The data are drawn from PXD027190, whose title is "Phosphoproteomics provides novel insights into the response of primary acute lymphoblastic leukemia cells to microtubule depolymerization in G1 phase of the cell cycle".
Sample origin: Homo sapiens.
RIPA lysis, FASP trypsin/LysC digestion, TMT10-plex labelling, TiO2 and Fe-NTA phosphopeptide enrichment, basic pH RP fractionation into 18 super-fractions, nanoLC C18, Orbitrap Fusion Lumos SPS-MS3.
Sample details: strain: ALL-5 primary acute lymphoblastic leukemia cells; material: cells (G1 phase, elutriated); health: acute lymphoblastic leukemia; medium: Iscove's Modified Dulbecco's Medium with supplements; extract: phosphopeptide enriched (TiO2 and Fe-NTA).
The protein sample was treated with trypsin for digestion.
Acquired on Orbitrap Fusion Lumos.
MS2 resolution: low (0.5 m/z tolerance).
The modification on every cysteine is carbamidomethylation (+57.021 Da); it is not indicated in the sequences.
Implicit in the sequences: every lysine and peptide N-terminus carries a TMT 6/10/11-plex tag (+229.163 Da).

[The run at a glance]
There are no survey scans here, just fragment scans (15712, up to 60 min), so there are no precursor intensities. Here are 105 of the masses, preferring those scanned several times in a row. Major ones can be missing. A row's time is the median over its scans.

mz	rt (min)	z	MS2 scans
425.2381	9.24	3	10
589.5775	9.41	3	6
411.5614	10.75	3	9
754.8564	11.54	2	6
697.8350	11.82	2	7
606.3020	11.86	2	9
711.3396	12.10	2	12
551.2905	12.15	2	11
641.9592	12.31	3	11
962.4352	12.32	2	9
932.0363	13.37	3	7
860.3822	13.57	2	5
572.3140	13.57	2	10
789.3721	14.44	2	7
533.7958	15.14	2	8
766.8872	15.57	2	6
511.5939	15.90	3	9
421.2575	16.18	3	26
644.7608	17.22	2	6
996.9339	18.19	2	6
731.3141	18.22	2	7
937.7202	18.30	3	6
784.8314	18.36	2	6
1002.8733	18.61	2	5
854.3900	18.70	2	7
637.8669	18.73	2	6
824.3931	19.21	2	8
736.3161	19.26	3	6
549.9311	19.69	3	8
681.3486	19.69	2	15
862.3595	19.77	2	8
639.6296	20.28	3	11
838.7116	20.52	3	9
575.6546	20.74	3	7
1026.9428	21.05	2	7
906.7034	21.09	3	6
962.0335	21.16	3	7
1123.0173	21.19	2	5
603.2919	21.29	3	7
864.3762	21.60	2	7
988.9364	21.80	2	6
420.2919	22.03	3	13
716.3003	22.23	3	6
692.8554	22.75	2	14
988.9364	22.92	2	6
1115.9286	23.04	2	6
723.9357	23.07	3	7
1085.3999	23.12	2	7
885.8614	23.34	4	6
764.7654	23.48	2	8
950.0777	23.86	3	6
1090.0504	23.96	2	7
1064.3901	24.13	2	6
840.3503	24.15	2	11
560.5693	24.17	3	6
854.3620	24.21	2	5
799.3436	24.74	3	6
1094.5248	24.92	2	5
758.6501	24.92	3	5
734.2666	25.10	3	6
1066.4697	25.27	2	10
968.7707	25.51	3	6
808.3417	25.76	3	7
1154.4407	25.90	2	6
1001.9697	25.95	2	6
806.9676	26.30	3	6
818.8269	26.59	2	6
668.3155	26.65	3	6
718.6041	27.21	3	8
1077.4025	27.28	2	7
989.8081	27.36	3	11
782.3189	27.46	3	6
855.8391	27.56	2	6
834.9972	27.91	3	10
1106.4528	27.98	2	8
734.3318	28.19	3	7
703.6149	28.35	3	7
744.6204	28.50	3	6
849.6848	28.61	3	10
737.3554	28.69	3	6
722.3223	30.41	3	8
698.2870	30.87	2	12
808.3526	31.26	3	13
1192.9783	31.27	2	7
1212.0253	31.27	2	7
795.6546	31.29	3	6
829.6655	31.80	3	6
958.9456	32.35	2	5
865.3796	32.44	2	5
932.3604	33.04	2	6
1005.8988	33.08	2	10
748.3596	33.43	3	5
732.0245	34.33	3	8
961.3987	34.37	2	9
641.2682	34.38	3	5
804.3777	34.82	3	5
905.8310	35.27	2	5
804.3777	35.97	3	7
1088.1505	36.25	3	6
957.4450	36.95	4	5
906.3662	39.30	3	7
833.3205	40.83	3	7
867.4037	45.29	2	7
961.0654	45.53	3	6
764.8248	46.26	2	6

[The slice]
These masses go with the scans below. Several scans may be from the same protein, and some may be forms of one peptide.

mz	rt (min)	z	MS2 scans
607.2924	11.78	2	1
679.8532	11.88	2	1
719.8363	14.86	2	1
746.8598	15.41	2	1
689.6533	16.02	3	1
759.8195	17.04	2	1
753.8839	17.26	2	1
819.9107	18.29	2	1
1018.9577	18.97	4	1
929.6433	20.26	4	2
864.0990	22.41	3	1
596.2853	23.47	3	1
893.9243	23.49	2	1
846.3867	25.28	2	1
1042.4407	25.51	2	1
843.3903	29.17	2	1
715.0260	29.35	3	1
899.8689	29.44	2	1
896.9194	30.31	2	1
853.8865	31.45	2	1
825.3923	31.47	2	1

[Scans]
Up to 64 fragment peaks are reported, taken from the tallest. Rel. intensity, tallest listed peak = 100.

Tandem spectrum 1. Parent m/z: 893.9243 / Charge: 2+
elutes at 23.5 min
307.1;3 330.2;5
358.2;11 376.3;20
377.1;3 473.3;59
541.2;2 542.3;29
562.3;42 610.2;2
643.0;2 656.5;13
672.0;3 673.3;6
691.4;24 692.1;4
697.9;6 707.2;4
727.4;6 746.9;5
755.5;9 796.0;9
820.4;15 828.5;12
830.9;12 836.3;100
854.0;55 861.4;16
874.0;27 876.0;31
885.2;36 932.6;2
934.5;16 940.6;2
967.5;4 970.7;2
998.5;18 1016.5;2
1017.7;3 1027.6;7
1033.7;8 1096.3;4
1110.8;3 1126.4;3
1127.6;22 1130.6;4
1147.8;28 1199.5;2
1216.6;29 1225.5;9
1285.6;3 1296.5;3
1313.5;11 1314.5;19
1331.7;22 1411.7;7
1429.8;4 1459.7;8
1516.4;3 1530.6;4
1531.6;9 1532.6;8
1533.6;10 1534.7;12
Peaks accounted for:
y1 376.3
y2 562.3
y3 691.4
y4 820.4
y5 934.5
y6 1033.7
y8 1314.5
y9 1429.8
b1 358.2
b2 473.3
b6 967.5
b8 1225.5
y3-H2O 673.3
y6-NH3 1016.5
y7-NH3 1130.6
y8-H3PO4 1216.6
y8-H2O 1296.5
y9-H3PO4 1331.7
b3-H3PO4 542.3
b4-H3PO4 656.5
b5-H3PO4 755.5
b5-NH3 836.3
b7-H3PO4 998.5
b8-H3PO4 1127.6
b9-H3PO4 1313.5
a1 330.2
precursor-H2O^2 885.2
y1 13C 377.1
Peptide: QDS[Phospho]NVNEEWK
Estimated confidence: 0.99
Next best: nothing close
From: Phosphoinositide 3-kinase regulatory subunit 4 (PIK3R4, Q99570)

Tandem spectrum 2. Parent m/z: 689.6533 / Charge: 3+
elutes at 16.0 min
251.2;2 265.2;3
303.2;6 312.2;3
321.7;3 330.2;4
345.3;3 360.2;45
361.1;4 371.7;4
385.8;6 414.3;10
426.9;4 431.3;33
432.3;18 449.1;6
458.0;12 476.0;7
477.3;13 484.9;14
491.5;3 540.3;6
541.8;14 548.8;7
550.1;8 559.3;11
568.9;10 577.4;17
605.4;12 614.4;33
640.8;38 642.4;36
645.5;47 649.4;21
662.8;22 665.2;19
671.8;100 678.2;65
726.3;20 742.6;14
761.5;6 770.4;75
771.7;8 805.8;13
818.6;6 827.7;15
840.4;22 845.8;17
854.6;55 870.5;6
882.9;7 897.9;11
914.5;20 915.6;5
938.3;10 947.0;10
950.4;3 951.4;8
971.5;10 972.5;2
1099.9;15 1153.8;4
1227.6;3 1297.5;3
Peaks accounted for:
y2 303.2
y3 360.2
y4 431.3
y5 559.3
y6 726.3
y7 840.4
y8^2 484.9
y9^2 548.8
y10^2 577.4
y12 1297.5
y12^2 649.4
y15^2 818.6
b1 345.3
b3^2 265.2
b4 642.4
b7 914.5
b7^2 458.0
b8 971.5
b10 1227.6
b10^2 614.4
b11^2 671.8
b14^2 854.6
b15^2 882.9
b16^2 947.0
y7-H3PO4^2 371.7
y8-H3PO4 870.5
y8-H2O 950.4
y8-NH3 951.4
b8-H2O^2 477.3
b10-H2O^2 605.4
b14-H3PO4^2 805.8
b16-H3PO4^2 897.9
b2-H2O or y4-NH3 414.3
y3 13C 361.1
b7 13C 915.6
b8 13C 972.5
Peptide: DSPLQGSGQQNS[Phospho]QAGQR
Estimated confidence: 0.99
Next best: nothing close
From: Mitogen-activated protein kinase kinase kinase kinase 4 (MAP4K4, O95819)

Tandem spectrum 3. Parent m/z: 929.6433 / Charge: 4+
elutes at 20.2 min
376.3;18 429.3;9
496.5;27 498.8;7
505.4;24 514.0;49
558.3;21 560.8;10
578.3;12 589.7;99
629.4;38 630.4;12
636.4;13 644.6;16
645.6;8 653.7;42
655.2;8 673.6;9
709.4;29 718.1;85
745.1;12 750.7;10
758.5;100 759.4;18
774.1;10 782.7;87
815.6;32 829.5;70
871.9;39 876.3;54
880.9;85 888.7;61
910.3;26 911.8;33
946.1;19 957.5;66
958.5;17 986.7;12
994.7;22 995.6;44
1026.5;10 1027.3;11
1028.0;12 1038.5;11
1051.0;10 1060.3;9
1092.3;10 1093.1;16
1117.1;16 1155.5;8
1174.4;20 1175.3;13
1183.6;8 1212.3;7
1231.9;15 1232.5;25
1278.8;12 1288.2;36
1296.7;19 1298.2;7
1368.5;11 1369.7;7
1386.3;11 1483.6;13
Peaks accounted for:
y1 376.3
y2 505.4
y4^2 496.5
y7^2 653.7
y8^2 718.1
y14^2 1117.1
y14^3 745.1
y15^2 1174.4
y17^2 1296.7
b2 429.3
b3 558.3
b4 629.4
b5 758.5
b6 829.5
b7 957.5
b10 1368.5
b11 1483.6
y11-H3PO4^2 888.7
y12-H3PO4^2 946.1
b8-H3PO4 1026.5
b9-H3PO4 1155.5
b13-H3PO4^2 815.6
b16-H3PO4^2 1028.0
b4 13C 630.4
b5 13C 759.4
b7 13C 958.5
b10 13C 1369.7
Peptide: AQEAEAQS[Phospho]EDDDEDT[Phospho]EEEQGEEKEK
Estimated confidence: 0.99
Next best: nothing close
From: Nucleolar MIF4G domain-containing protein 1 (NOM1, Q5C9Z4)

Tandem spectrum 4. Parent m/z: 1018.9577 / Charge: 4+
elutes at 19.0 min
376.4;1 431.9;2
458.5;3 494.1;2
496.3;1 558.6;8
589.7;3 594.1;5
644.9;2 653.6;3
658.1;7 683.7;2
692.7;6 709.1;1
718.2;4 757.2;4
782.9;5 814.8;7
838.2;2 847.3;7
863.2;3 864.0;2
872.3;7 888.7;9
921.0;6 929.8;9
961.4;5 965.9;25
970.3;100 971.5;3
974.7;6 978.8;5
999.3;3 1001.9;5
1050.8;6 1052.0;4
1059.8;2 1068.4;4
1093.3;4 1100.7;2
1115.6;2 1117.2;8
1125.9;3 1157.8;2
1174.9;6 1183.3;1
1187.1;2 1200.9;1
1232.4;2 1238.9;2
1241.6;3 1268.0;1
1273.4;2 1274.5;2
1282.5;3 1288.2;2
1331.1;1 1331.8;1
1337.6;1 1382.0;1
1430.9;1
Relative to scan 3, the neutral mass is about 357.26 Da heavier. Recurring here: scan 3's y7^2 and y14^2. Shifted by that mass: scan 3's b5 to 1115.6 (b6 here).
Peaks accounted for:
y7^2 653.6
y14^2 1117.2
y16^2 1232.4
b4^2 458.5
b6 1115.6
b6^2 558.6
b15^2 1100.7
y11-H3PO4^2 888.7
b10-H3PO4^2 757.2
b13-H3PO4^2 929.8
b13-NH3^2 970.3
Peptide: KAQEAEAQS[Phospho]EDDDEDT[Phospho]EEEQGEEKEK
Estimated confidence: 0.99
Next best: nothing close
From: Nucleolar MIF4G domain-containing protein 1 (NOM1, Q5C9Z4)

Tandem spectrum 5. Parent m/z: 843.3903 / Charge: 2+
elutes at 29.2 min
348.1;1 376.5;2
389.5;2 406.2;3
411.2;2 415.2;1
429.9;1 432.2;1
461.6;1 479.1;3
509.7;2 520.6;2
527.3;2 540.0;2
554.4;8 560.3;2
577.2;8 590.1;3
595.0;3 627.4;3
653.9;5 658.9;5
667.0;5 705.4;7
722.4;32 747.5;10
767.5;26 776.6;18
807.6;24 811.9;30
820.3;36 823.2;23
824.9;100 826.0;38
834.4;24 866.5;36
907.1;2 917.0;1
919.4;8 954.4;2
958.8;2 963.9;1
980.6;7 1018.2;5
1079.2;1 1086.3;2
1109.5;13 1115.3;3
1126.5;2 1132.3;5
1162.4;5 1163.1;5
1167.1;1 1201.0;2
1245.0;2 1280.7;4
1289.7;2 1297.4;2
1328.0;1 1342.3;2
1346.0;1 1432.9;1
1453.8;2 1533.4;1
Peaks accounted for:
y3 406.2
y5 577.2
y7 820.3
y8 919.4
y10 1132.3
b3 554.4
b5 767.5
b6 866.5
b7 980.6
b8 1109.5
b10 1280.7
y5-H3PO4 479.1
y10-NH3 1115.3
precursor-H2O^2 834.4
Peptide: NPINVVNEGNYS[Phospho]G
Estimated confidence: 0.90
Next best: NPINVVNEGNY[Phospho]SG, probability 0.10
Localization is not certain.
From: Zinc finger protein 37A (ZNF37A, P17032)

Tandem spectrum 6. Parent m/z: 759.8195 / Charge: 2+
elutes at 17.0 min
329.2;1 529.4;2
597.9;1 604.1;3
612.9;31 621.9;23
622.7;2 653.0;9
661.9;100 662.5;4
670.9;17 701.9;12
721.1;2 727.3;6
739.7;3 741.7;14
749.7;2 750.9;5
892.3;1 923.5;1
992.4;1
Peaks accounted for:
b1 329.2
b6 923.5
y7-H3PO4 892.3
b7-H3PO4 992.4
precursor-H2O^2 750.9
Peptide: VTVS[Phospho]RAS[Phospho]S[Phospho]SR
Estimated confidence: 0.35
Next best: VTVS[Phospho]RAS[Phospho]SS[Phospho]R, probability 0.35; VTVS[Phospho]RASS[Phospho]S[Phospho]R, probability 0.10
Localization is not certain.
From: Lamin-B1 (LMNB1, P20700)

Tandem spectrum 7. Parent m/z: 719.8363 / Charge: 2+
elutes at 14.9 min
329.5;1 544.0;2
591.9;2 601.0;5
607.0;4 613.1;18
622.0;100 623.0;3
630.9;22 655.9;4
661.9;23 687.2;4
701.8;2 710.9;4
Peaks accounted for:
precursor-H2O^2 710.9
Peptide: VTVS[Phospho]RASS[Phospho]SR
Estimated confidence: 0.10
Next best: VTVS[Phospho]RASSS[Phospho]R, probability 0.10; VTVS[Phospho]RAS[Phospho]SSR, probability 0.10; VTVSRAS[Phospho]S[Phospho]SR, probability 0.05
Localization is not certain.
From: Lamin-B1 (LMNB1, P20700), if the peptide is right

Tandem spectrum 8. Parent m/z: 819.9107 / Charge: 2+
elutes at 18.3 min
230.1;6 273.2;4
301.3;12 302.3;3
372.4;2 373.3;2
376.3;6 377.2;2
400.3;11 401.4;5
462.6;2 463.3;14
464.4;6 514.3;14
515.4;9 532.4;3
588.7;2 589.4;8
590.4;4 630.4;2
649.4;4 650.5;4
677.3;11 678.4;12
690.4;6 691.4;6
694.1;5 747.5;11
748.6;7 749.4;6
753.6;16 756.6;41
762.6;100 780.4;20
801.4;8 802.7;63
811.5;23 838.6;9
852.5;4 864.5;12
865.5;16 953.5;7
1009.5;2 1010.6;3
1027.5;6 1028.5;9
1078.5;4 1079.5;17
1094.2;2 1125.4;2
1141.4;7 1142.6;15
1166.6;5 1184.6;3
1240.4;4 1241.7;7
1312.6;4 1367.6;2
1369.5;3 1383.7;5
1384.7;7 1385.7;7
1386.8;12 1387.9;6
Peaks accounted for:
y1 376.3
y2 463.3
y3 630.4
y8 1125.4
b1 301.3
b2 400.3
b3 514.3
b4 677.3
b8 1009.5
y3-H3PO4 532.4
y4-H3PO4 589.4
y5-H3PO4 690.4
y7-H3PO4 864.5
y8-H3PO4 1027.5
b5-NH3 747.5
b9-H3PO4 1078.5
a1 273.2
a2 372.4
a4 649.4
y1 13C 377.2
y2 13C 464.4
y4-H3PO4 13C 590.4
Peptide: AVNYSSTGS[Phospho]SK
Estimated confidence: 0.95
Next best: nothing close
From: Transmembrane protein 106A (TMEM106A, Q96A25)

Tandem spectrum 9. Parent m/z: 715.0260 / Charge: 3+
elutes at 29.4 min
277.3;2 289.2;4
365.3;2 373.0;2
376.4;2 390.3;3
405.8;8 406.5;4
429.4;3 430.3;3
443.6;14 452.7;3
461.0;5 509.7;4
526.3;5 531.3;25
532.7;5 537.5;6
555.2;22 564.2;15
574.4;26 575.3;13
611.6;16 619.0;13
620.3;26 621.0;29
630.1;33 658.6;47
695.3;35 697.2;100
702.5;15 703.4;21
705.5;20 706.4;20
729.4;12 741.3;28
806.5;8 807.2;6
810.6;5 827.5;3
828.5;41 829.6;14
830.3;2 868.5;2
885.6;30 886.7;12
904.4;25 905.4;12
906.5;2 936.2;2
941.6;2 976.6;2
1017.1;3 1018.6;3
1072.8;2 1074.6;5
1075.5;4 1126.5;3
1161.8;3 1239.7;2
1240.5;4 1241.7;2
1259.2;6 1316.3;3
Peaks accounted for:
y2 289.2
y5 574.4
y6 741.3
y7 904.4
y7^2 452.7
y9 1074.6
y11^2 630.1
y12^2 658.6
b3 531.3
b5 729.4
b6 828.5
b7 885.6
b10 1126.5
b10^2 564.2
b11 1239.7
b11^2 620.3
y7-H3PO4 806.5
y11-H2O 1240.5
b9-H2O^2 526.3
b11-H2O^2 611.6
y5 13C 575.3
b6 13C 829.6
b7 13C 886.7
y7 13C 905.4
y9 13C 1075.5
y11-H2O 13C 1241.7
Peptide: TSLPTVGPSGLYS[Phospho]PSTNR
Estimated confidence: 0.98
Next best: nothing close
From: Activating transcription factor 7-interacting protein 1 (ATF7IP, Q6VMQ6)

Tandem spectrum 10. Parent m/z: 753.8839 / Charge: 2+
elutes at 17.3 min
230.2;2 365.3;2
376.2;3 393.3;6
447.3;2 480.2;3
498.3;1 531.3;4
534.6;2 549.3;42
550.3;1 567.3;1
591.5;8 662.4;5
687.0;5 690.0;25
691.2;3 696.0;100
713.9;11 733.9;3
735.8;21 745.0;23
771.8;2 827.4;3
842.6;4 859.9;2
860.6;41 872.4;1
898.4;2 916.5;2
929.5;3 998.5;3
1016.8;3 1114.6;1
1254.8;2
Peaks accounted for:
y1 376.2
y2 447.3
y3 534.6
y4 591.5
y5 662.4
y7 860.6
b1 393.3
b2 480.2
b6 916.5
y7-H2O 842.6
y8-H3PO4 929.5
y9-H3PO4 1016.8
b3-H3PO4 549.3
b5-H2O 827.4
b6-H2O 898.4
a1 365.3
precursor-H2O^2 745.0
b3-H3PO4 13C 550.3
Peptide: YSS[Phospho]PTAGSAK
Estimated confidence: 0.90
Next best: YSSPT[Phospho]AGSAK, probability 0.10
Localization is not certain.
From: Retinoblastoma-like protein 1 (RBL1, P28749)

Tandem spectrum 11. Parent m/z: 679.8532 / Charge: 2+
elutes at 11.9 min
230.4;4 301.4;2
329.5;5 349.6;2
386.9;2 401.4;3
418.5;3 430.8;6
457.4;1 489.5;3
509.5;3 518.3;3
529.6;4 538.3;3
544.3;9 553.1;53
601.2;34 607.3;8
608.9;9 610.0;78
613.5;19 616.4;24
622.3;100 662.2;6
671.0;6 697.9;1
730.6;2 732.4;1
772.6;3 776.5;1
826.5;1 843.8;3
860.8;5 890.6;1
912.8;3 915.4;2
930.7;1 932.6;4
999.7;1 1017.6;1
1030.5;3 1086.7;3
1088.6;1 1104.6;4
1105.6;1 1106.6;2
Peaks accounted for:
y9 1030.5
b1 329.5
b3 529.6
b4 616.4
b5 772.6
b6 843.8
y4-H3PO4 418.5
y5-H3PO4 489.5
y7-H3PO4 732.4
y9-H3PO4 932.6
b7-H2O 912.8
b9-H3PO4 1086.7
b9-H3PO4^2 544.3
a1 301.4
precursor-H2O^2 671.0
Peptide: VTVSRASSS[Phospho]R
Estimated confidence: 0.75
Next best: VTVSRASS[Phospho]SR, probability 0.15; VTVSRAS[Phospho]SSR, probability 0.05
Localization is not certain.
From: Lamin-B1 (LMNB1, P20700)

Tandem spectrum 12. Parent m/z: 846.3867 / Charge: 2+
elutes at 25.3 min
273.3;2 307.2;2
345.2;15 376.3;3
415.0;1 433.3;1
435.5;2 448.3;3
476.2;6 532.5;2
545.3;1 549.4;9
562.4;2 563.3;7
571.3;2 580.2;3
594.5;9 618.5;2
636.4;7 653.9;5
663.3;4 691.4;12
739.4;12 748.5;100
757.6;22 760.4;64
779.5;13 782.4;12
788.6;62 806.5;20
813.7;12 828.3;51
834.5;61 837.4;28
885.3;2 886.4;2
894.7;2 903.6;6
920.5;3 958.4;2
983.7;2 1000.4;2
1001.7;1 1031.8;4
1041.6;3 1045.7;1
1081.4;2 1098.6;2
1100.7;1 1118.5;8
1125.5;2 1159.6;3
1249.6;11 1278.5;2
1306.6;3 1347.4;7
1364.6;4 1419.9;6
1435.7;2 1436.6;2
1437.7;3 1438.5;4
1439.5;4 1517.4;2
Peaks accounted for:
y3 435.5
y4 549.4
y5 636.4
y7 834.5
b1 345.2
b2 476.2
b3 563.3
b4 691.4
y8-H3PO4 903.6
y10-H3PO4 1118.5
y11-H3PO4 1249.6
b3-H2O 545.3
b5-H3PO4 760.4
b7-H3PO4 958.4
b8-H2O 1125.5
b9-H3PO4 1159.6
b10-H3PO4 1306.6
a2 448.3
a4 663.3
precursor-H2O^2 837.4
Peptide: DMSQS[Phospho]PTSNFIR
Estimated confidence: 0.99
Next best: nothing close
From: Dedicator of cytokinesis protein 10 (DOCK10, Q96BY6)

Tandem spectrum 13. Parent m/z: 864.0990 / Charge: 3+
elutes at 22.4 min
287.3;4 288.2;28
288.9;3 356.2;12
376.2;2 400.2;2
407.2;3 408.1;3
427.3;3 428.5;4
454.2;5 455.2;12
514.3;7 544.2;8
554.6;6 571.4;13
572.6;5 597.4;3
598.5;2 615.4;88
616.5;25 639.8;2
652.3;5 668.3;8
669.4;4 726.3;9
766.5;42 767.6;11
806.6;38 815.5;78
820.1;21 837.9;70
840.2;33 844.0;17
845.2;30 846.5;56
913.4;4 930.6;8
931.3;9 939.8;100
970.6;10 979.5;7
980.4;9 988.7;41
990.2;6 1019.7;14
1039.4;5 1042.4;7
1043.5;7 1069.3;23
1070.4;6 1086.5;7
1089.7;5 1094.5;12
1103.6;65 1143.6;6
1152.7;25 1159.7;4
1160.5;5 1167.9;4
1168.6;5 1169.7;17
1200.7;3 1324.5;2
Peaks accounted for:
y2 288.2
y4 514.3
y5 615.4
y9 1042.4
y14^2 806.6
y18^2 1019.7
y19^2 1069.3
b1 287.3
b2 454.2
b4 652.3
b5 766.5
b7 979.5
b15^2 931.3
b16^2 988.7
b2-H3PO4 356.2
b3-H3PO4 455.2
b5-H3PO4 668.3
b12-H3PO4^2 726.3
b16-H3PO4^2 939.8
b17-H3PO4^2 990.2
y5 13C 616.5
b5-H3PO4 13C 669.4
Peptide: GS[Phospho]VVNVNPTNTRPQSDTPEIR
Estimated confidence: 0.99
Next best: nothing close
From: Mitogen-activated protein kinase kinase kinase kinase 4 (MAP4K4, O95819)

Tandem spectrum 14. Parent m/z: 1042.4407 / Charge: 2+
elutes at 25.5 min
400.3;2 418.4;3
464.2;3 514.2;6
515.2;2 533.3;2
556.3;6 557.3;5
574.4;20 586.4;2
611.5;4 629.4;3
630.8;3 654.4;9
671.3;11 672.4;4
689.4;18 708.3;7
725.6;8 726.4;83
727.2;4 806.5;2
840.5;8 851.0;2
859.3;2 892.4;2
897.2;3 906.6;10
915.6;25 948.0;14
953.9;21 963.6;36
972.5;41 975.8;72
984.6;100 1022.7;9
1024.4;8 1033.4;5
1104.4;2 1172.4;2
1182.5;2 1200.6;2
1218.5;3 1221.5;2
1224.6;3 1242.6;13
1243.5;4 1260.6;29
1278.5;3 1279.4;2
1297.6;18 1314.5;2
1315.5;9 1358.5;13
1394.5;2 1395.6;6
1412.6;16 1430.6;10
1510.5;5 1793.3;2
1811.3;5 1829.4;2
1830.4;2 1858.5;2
Peaks accounted for:
y4 574.4
y5 689.4
y10 1358.5
b2 464.2
b3 611.5
b4 726.4
b5 840.5
b9 1395.6
b10 1510.5
y4-H2O 556.3
y5-H2O 671.3
y8-H3PO4 1033.4
y10-H3PO4 1260.6
y10-H3PO4^2 630.8
b4-H2O 708.3
b7-H3PO4 1022.7
b9-H3PO4 1297.6
b10-H3PO4 1412.6
b13-H3PO4^2 906.6
b4 13C 727.2
Peptide: SFFDNIS[Phospho]CDDNRER
Estimated confidence: 0.99
Next best: nothing close
From: Protein LSM14 homolog A (LSM14A, Q8ND56)

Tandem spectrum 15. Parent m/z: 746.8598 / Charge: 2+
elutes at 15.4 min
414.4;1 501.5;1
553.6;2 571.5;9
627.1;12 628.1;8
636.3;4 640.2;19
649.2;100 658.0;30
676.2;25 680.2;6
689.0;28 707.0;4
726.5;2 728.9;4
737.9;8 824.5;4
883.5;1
Peaks accounted for:
y5 571.5
y6-H3PO4 640.2
y8-H3PO4 883.5
b2-H3PO4 414.4
b3-H3PO4 501.5
b5-H3PO4 824.5
precursor-H2O^2 737.9
Peptide: TT[Phospho]SRS[Phospho]PVLSR
Estimated confidence: 0.30
Next best: T[Phospho]TSRS[Phospho]PVLSR, probability 0.25; TTS[Phospho]RS[Phospho]PVLSR, probability 0.25
Localization is not certain.
From: Mitogen-activated protein kinase kinase kinase kinase 4 (MAP4K4, O95819), if the peptide is right

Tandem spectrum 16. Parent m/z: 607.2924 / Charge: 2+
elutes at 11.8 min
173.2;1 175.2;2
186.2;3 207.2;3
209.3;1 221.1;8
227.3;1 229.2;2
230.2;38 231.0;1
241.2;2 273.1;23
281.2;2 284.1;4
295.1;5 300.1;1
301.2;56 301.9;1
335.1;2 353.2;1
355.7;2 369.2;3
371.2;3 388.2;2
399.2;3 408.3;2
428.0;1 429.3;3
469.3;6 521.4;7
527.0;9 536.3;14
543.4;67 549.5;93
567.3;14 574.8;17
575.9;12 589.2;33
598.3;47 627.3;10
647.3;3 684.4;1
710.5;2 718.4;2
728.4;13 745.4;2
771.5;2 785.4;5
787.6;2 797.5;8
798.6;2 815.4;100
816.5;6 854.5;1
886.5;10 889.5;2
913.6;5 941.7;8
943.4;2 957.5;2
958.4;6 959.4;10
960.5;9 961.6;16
Peaks accounted for:
y1 175.2
b1 301.2
b3 469.3
b5 627.3
b6 728.4
y4-H3PO4 388.2
y7-H3PO4 647.3
y8-H3PO4 718.4
y9-H3PO4 815.4
b6-H2O 710.5
b7-H3PO4 797.5
b8-H3PO4 854.5
b9-H3PO4 941.7
a1 273.1
precursor-H2O^2 598.3
b7-H3PO4 13C 798.6
Peptide: APASATS[Phospho]GSR
Estimated confidence: 0.85
Next best: APASATSGS[Phospho]R, probability 0.10
Localization is not certain.
From: DNA replication factor Cdt1 (CDT1, Q9H211)

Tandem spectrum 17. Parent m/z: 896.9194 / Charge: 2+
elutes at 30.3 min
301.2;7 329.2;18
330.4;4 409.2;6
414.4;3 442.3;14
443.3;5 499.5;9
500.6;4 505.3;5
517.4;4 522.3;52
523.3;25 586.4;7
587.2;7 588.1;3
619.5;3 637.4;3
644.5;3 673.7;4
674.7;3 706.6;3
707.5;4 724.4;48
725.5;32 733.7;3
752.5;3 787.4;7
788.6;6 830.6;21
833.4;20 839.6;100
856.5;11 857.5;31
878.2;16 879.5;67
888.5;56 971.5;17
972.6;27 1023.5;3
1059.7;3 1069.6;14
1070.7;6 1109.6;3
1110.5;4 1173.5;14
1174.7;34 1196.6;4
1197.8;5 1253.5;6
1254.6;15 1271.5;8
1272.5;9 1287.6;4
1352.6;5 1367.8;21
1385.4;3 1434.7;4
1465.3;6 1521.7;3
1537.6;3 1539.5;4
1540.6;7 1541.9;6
Peaks accounted for:
y3 409.2
y4 522.3
y5 637.4
y6 724.4
y7 839.6
b1 329.2
b2 442.3
b3 499.5
b4 586.4
b5 673.7
b6 787.4
b8 1069.6
b10 1271.5
y4-NH3 505.3
y5-H2O 619.5
y6-NH3 707.5
y10-H3PO4 1109.6
y11-H3PO4 1196.6
b7-H3PO4 856.5
b8-H3PO4 971.5
b10-H3PO4 1173.5
b10-NH3 1254.6
b11-NH3 1367.8
a1 301.2
a2 414.4
b2 13C 443.3
b3 13C 500.6
b8 13C 1070.7
Peptide: VLGSSNS[Phospho]DSDLFSR
Estimated confidence: 0.85
Next best: VLGSS[Phospho]NSDSDLFSR, probability 0.10
Localization is not certain.
From: Tau-tubulin kinase 2 (TTBK2, Q6IQ55)

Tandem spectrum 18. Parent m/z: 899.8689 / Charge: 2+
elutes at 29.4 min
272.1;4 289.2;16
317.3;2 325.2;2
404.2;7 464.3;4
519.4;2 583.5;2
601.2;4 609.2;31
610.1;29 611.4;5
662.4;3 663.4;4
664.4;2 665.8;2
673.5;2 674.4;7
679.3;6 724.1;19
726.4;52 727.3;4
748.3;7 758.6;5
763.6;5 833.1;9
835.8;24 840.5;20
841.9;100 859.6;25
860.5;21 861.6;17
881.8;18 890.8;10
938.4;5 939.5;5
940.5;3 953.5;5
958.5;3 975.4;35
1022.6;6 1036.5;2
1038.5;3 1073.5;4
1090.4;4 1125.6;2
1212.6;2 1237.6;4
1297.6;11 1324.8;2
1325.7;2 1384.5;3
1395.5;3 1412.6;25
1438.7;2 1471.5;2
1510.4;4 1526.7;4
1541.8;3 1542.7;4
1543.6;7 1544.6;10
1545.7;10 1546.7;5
Compared with scan 14, the neutral mass is about 285.14 Da lighter. Recurring here: that scan's b2, b3, b4, b5 and b9. Moved by the same mass: scan 14's y5 to 404.2 (y3 here), y10 to 1073.5 (y8 here).
Peaks accounted for:
y3 404.2
y4 519.4
y5 679.3
y8 1073.5
b1 317.3
b2 464.3
b3 611.4
b4 726.4
b5 840.5
b6 953.5
b9 1395.5
y2-NH3 272.1
y6-H3PO4 748.3
y8-H3PO4 975.4
y9-H3PO4 1090.4
y10-H3PO4 1237.6
y11-H3PO4 1384.5
b7-H3PO4 1022.6
b9-H3PO4 1297.6
b10-H3PO4 1412.6
b11-H3PO4 1526.7
a3 583.5
y2 or a1 289.2
precursor-H2O^2 890.8
b4 13C 727.3
Peptide: SFFDNIS[Phospho]CDDNR
Estimated confidence: 0.99
Next best: nothing close
From: Protein LSM14 homolog A (LSM14A, Q8ND56)

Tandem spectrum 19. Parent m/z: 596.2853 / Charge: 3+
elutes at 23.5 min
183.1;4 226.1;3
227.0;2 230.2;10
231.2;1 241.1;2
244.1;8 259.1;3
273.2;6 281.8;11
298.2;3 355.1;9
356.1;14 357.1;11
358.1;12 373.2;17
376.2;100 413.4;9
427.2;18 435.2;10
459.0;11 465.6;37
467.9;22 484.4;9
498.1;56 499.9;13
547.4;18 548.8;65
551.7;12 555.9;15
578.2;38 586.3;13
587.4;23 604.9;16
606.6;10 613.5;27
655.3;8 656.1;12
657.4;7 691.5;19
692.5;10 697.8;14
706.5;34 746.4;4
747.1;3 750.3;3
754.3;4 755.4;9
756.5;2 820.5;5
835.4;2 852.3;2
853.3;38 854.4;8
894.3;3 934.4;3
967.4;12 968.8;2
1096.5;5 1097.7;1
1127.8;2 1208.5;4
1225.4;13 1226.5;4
Same neutral mass as scan 1, in a different charge state and at about the same time. The peaks in common include scan 1's b1, b6, b8, y1, y3, y4 and y5.
Peaks accounted for:
y1 376.2
y2^2 281.8
y3 691.5
y4 820.5
y5 934.4
y5^2 467.9
b1 358.1
b4 754.3
b5 853.3
b5^2 427.2
b6 967.4
b6^2 484.4
b7 1096.5
b7^2 548.8
b8 1225.4
b8^2 613.5
b9^2 706.5
b5-H3PO4 755.4
b6-H3PO4^2 435.2
b7-H3PO4^2 499.9
b8-NH3 1208.5
y3 13C 692.5
b5-H3PO4 13C 756.5
b5 13C 854.4
b7 13C 1097.7
b8 13C 1226.5
Peptide: QDS[Phospho]NVNEEWK
Estimated confidence: 0.99
Next best: nothing close
From: Phosphoinositide 3-kinase regulatory subunit 4 (PIK3R4, Q99570)

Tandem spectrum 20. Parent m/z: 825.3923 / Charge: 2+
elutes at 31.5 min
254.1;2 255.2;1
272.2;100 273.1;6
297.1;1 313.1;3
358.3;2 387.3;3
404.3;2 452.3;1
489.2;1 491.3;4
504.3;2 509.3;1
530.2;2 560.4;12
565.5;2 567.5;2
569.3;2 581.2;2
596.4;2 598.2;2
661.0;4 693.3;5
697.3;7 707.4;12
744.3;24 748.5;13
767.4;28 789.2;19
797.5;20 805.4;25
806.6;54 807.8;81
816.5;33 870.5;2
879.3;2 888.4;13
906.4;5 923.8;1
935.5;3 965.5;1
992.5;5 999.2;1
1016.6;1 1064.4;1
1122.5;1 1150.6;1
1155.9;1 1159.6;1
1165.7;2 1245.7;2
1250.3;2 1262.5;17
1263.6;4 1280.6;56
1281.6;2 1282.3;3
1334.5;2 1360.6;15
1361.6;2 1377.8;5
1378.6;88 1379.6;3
Peaks accounted for:
y2 272.2
y3 387.3
y6 744.3
y8 992.5
b3 491.3
b5 805.4
b6 906.4
b10 1378.6
y2-H2O 254.1
b4-H3PO4 560.4
b5-H3PO4 707.4
b6-H2O 888.4
b9-H3PO4 1165.7
b10-H3PO4 1280.6
b10-H2O 1360.6
b11-H3PO4 1377.8
precursor-H2O^2 816.5
b10-H3PO4 13C 1281.6
b10 13C 1379.6
Peptide: SSSS[Phospho]FTPFIDPR
Estimated confidence: 0.98
Next best: nothing close
From: Mitogen-activated protein kinase kinase kinase kinase 4 (MAP4K4, O95819)

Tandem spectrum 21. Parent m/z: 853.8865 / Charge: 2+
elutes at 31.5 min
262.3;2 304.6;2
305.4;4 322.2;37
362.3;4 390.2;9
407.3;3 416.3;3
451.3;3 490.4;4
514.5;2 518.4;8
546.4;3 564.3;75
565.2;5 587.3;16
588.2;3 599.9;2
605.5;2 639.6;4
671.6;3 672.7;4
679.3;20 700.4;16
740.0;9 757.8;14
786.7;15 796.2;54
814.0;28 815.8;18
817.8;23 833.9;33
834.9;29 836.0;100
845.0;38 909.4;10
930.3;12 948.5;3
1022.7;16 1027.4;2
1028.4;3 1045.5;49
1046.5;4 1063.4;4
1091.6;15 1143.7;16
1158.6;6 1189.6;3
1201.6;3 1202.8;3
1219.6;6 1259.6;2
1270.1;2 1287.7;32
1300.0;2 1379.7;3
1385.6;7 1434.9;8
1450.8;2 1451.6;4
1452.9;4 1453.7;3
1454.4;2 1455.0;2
Peaks accounted for:
y2 322.2
y3 451.3
y4 564.3
y5 679.3
y7 909.4
y8 1022.7
y9 1189.6
b1 390.2
b2 518.4
b6 1028.4
b7 1143.7
b9 1385.6
y9-H3PO4 1091.6
y10-H3PO4 1219.6
b3-H3PO4 587.3
b4-H3PO4 700.4
b6-H3PO4 930.3
b7-H3PO4 1045.5
b8-H3PO4 1158.6
b9-H3PO4 1287.7
b10-H3PO4 1434.9
a1 362.3
a2 490.4
precursor-H2O^2 845.0
y4 13C 565.2
b3-H3PO4 13C 588.2
b7-H3PO4 13C 1046.5
Peptide: CQS[Phospho]LTEDLEFR
Estimated confidence: 0.95
Next best: nothing close
From: Lamin-B1 (LMNB1, P20700)

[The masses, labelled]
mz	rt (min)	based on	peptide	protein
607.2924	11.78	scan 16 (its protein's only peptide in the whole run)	APASATS[Phospho]GSR (site uncertain)	CDT1 (rests on one peptide)
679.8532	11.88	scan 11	VTVSRASSS[Phospho]R (site uncertain)	LMNB1
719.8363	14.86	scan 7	VTVS[Phospho]RASS[Phospho]SR (only a guess)	LMNB1, if the peptide is right
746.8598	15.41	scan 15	TT[Phospho]SRS[Phospho]PVLSR (only a guess)	MAP4K4, if the peptide is right
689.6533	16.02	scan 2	DSPLQGSGQQNS[Phospho]QAGQR	MAP4K4
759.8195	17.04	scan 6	VTVS[Phospho]RAS[Phospho]S[Phospho]SR (site uncertain)	LMNB1
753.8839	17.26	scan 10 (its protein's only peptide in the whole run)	YSS[Phospho]PTAGSAK (site uncertain)	RBL1 (rests on one peptide)
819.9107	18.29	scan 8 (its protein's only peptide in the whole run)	AVNYSSTGS[Phospho]SK	TMEM106A (rests on one peptide)
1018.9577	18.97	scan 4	KAQEAEAQS[Phospho]EDDDEDT[Phospho]EEEQGEEKEK	NOM1
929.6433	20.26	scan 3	AQEAEAQS[Phospho]EDDDEDT[Phospho]EEEQGEEKEK	NOM1
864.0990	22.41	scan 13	GS[Phospho]VVNVNPTNTRPQSDTPEIR	MAP4K4
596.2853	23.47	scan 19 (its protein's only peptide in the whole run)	QDS[Phospho]NVNEEWK	PIK3R4 (rests on one peptide)
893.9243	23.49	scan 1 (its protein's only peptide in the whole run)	QDS[Phospho]NVNEEWK	PIK3R4 (rests on one peptide)
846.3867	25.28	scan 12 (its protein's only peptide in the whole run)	DMSQS[Phospho]PTSNFIR	DOCK10 (rests on one peptide)
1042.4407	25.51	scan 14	SFFDNIS[Phospho]CDDNRER	LSM14A
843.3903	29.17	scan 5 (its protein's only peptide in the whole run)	NPINVVNEGNYS[Phospho]G (site uncertain)	ZNF37A (rests on one peptide)
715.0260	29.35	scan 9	TSLPTVGPSGLYS[Phospho]PSTNR	ATF7IP
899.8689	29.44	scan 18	SFFDNIS[Phospho]CDDNR	LSM14A
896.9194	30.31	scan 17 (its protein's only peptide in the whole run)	VLGSSNS[Phospho]DSDLFSR (site uncertain)	TTBK2 (rests on one peptide)
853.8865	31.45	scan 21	CQS[Phospho]LTEDLEFR	LMNB1
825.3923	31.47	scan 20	SSSS[Phospho]FTPFIDPR	MAP4K4

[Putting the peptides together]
- Scans 2, 13 and 20: 3 peptides of Mitogen-activated protein kinase kinase kinase kinase 4 (MAP4K4, O95819). These scans cover residues 638-654, 852-863 and 899-919 of its 1239 residues. Scan 15 may belong here too.
- Scans 3 and 4: 2 peptides of Nucleolar MIF4G domain-containing protein 1 (NOM1, Q5C9Z4). These scans cover residues 272-297 of its 860 residues.
- Scans 6, 11 and 21: 2 peptides of Lamin-B1 (LMNB1, P20700). These scans cover residues 198-208 and 398-407 of its 586 residues. Scan 7 may belong here too.
- Scans 14 and 18: 2 peptides of Protein LSM14 homolog A (LSM14A, Q8ND56). These scans cover residues 368-381 of its 463 residues.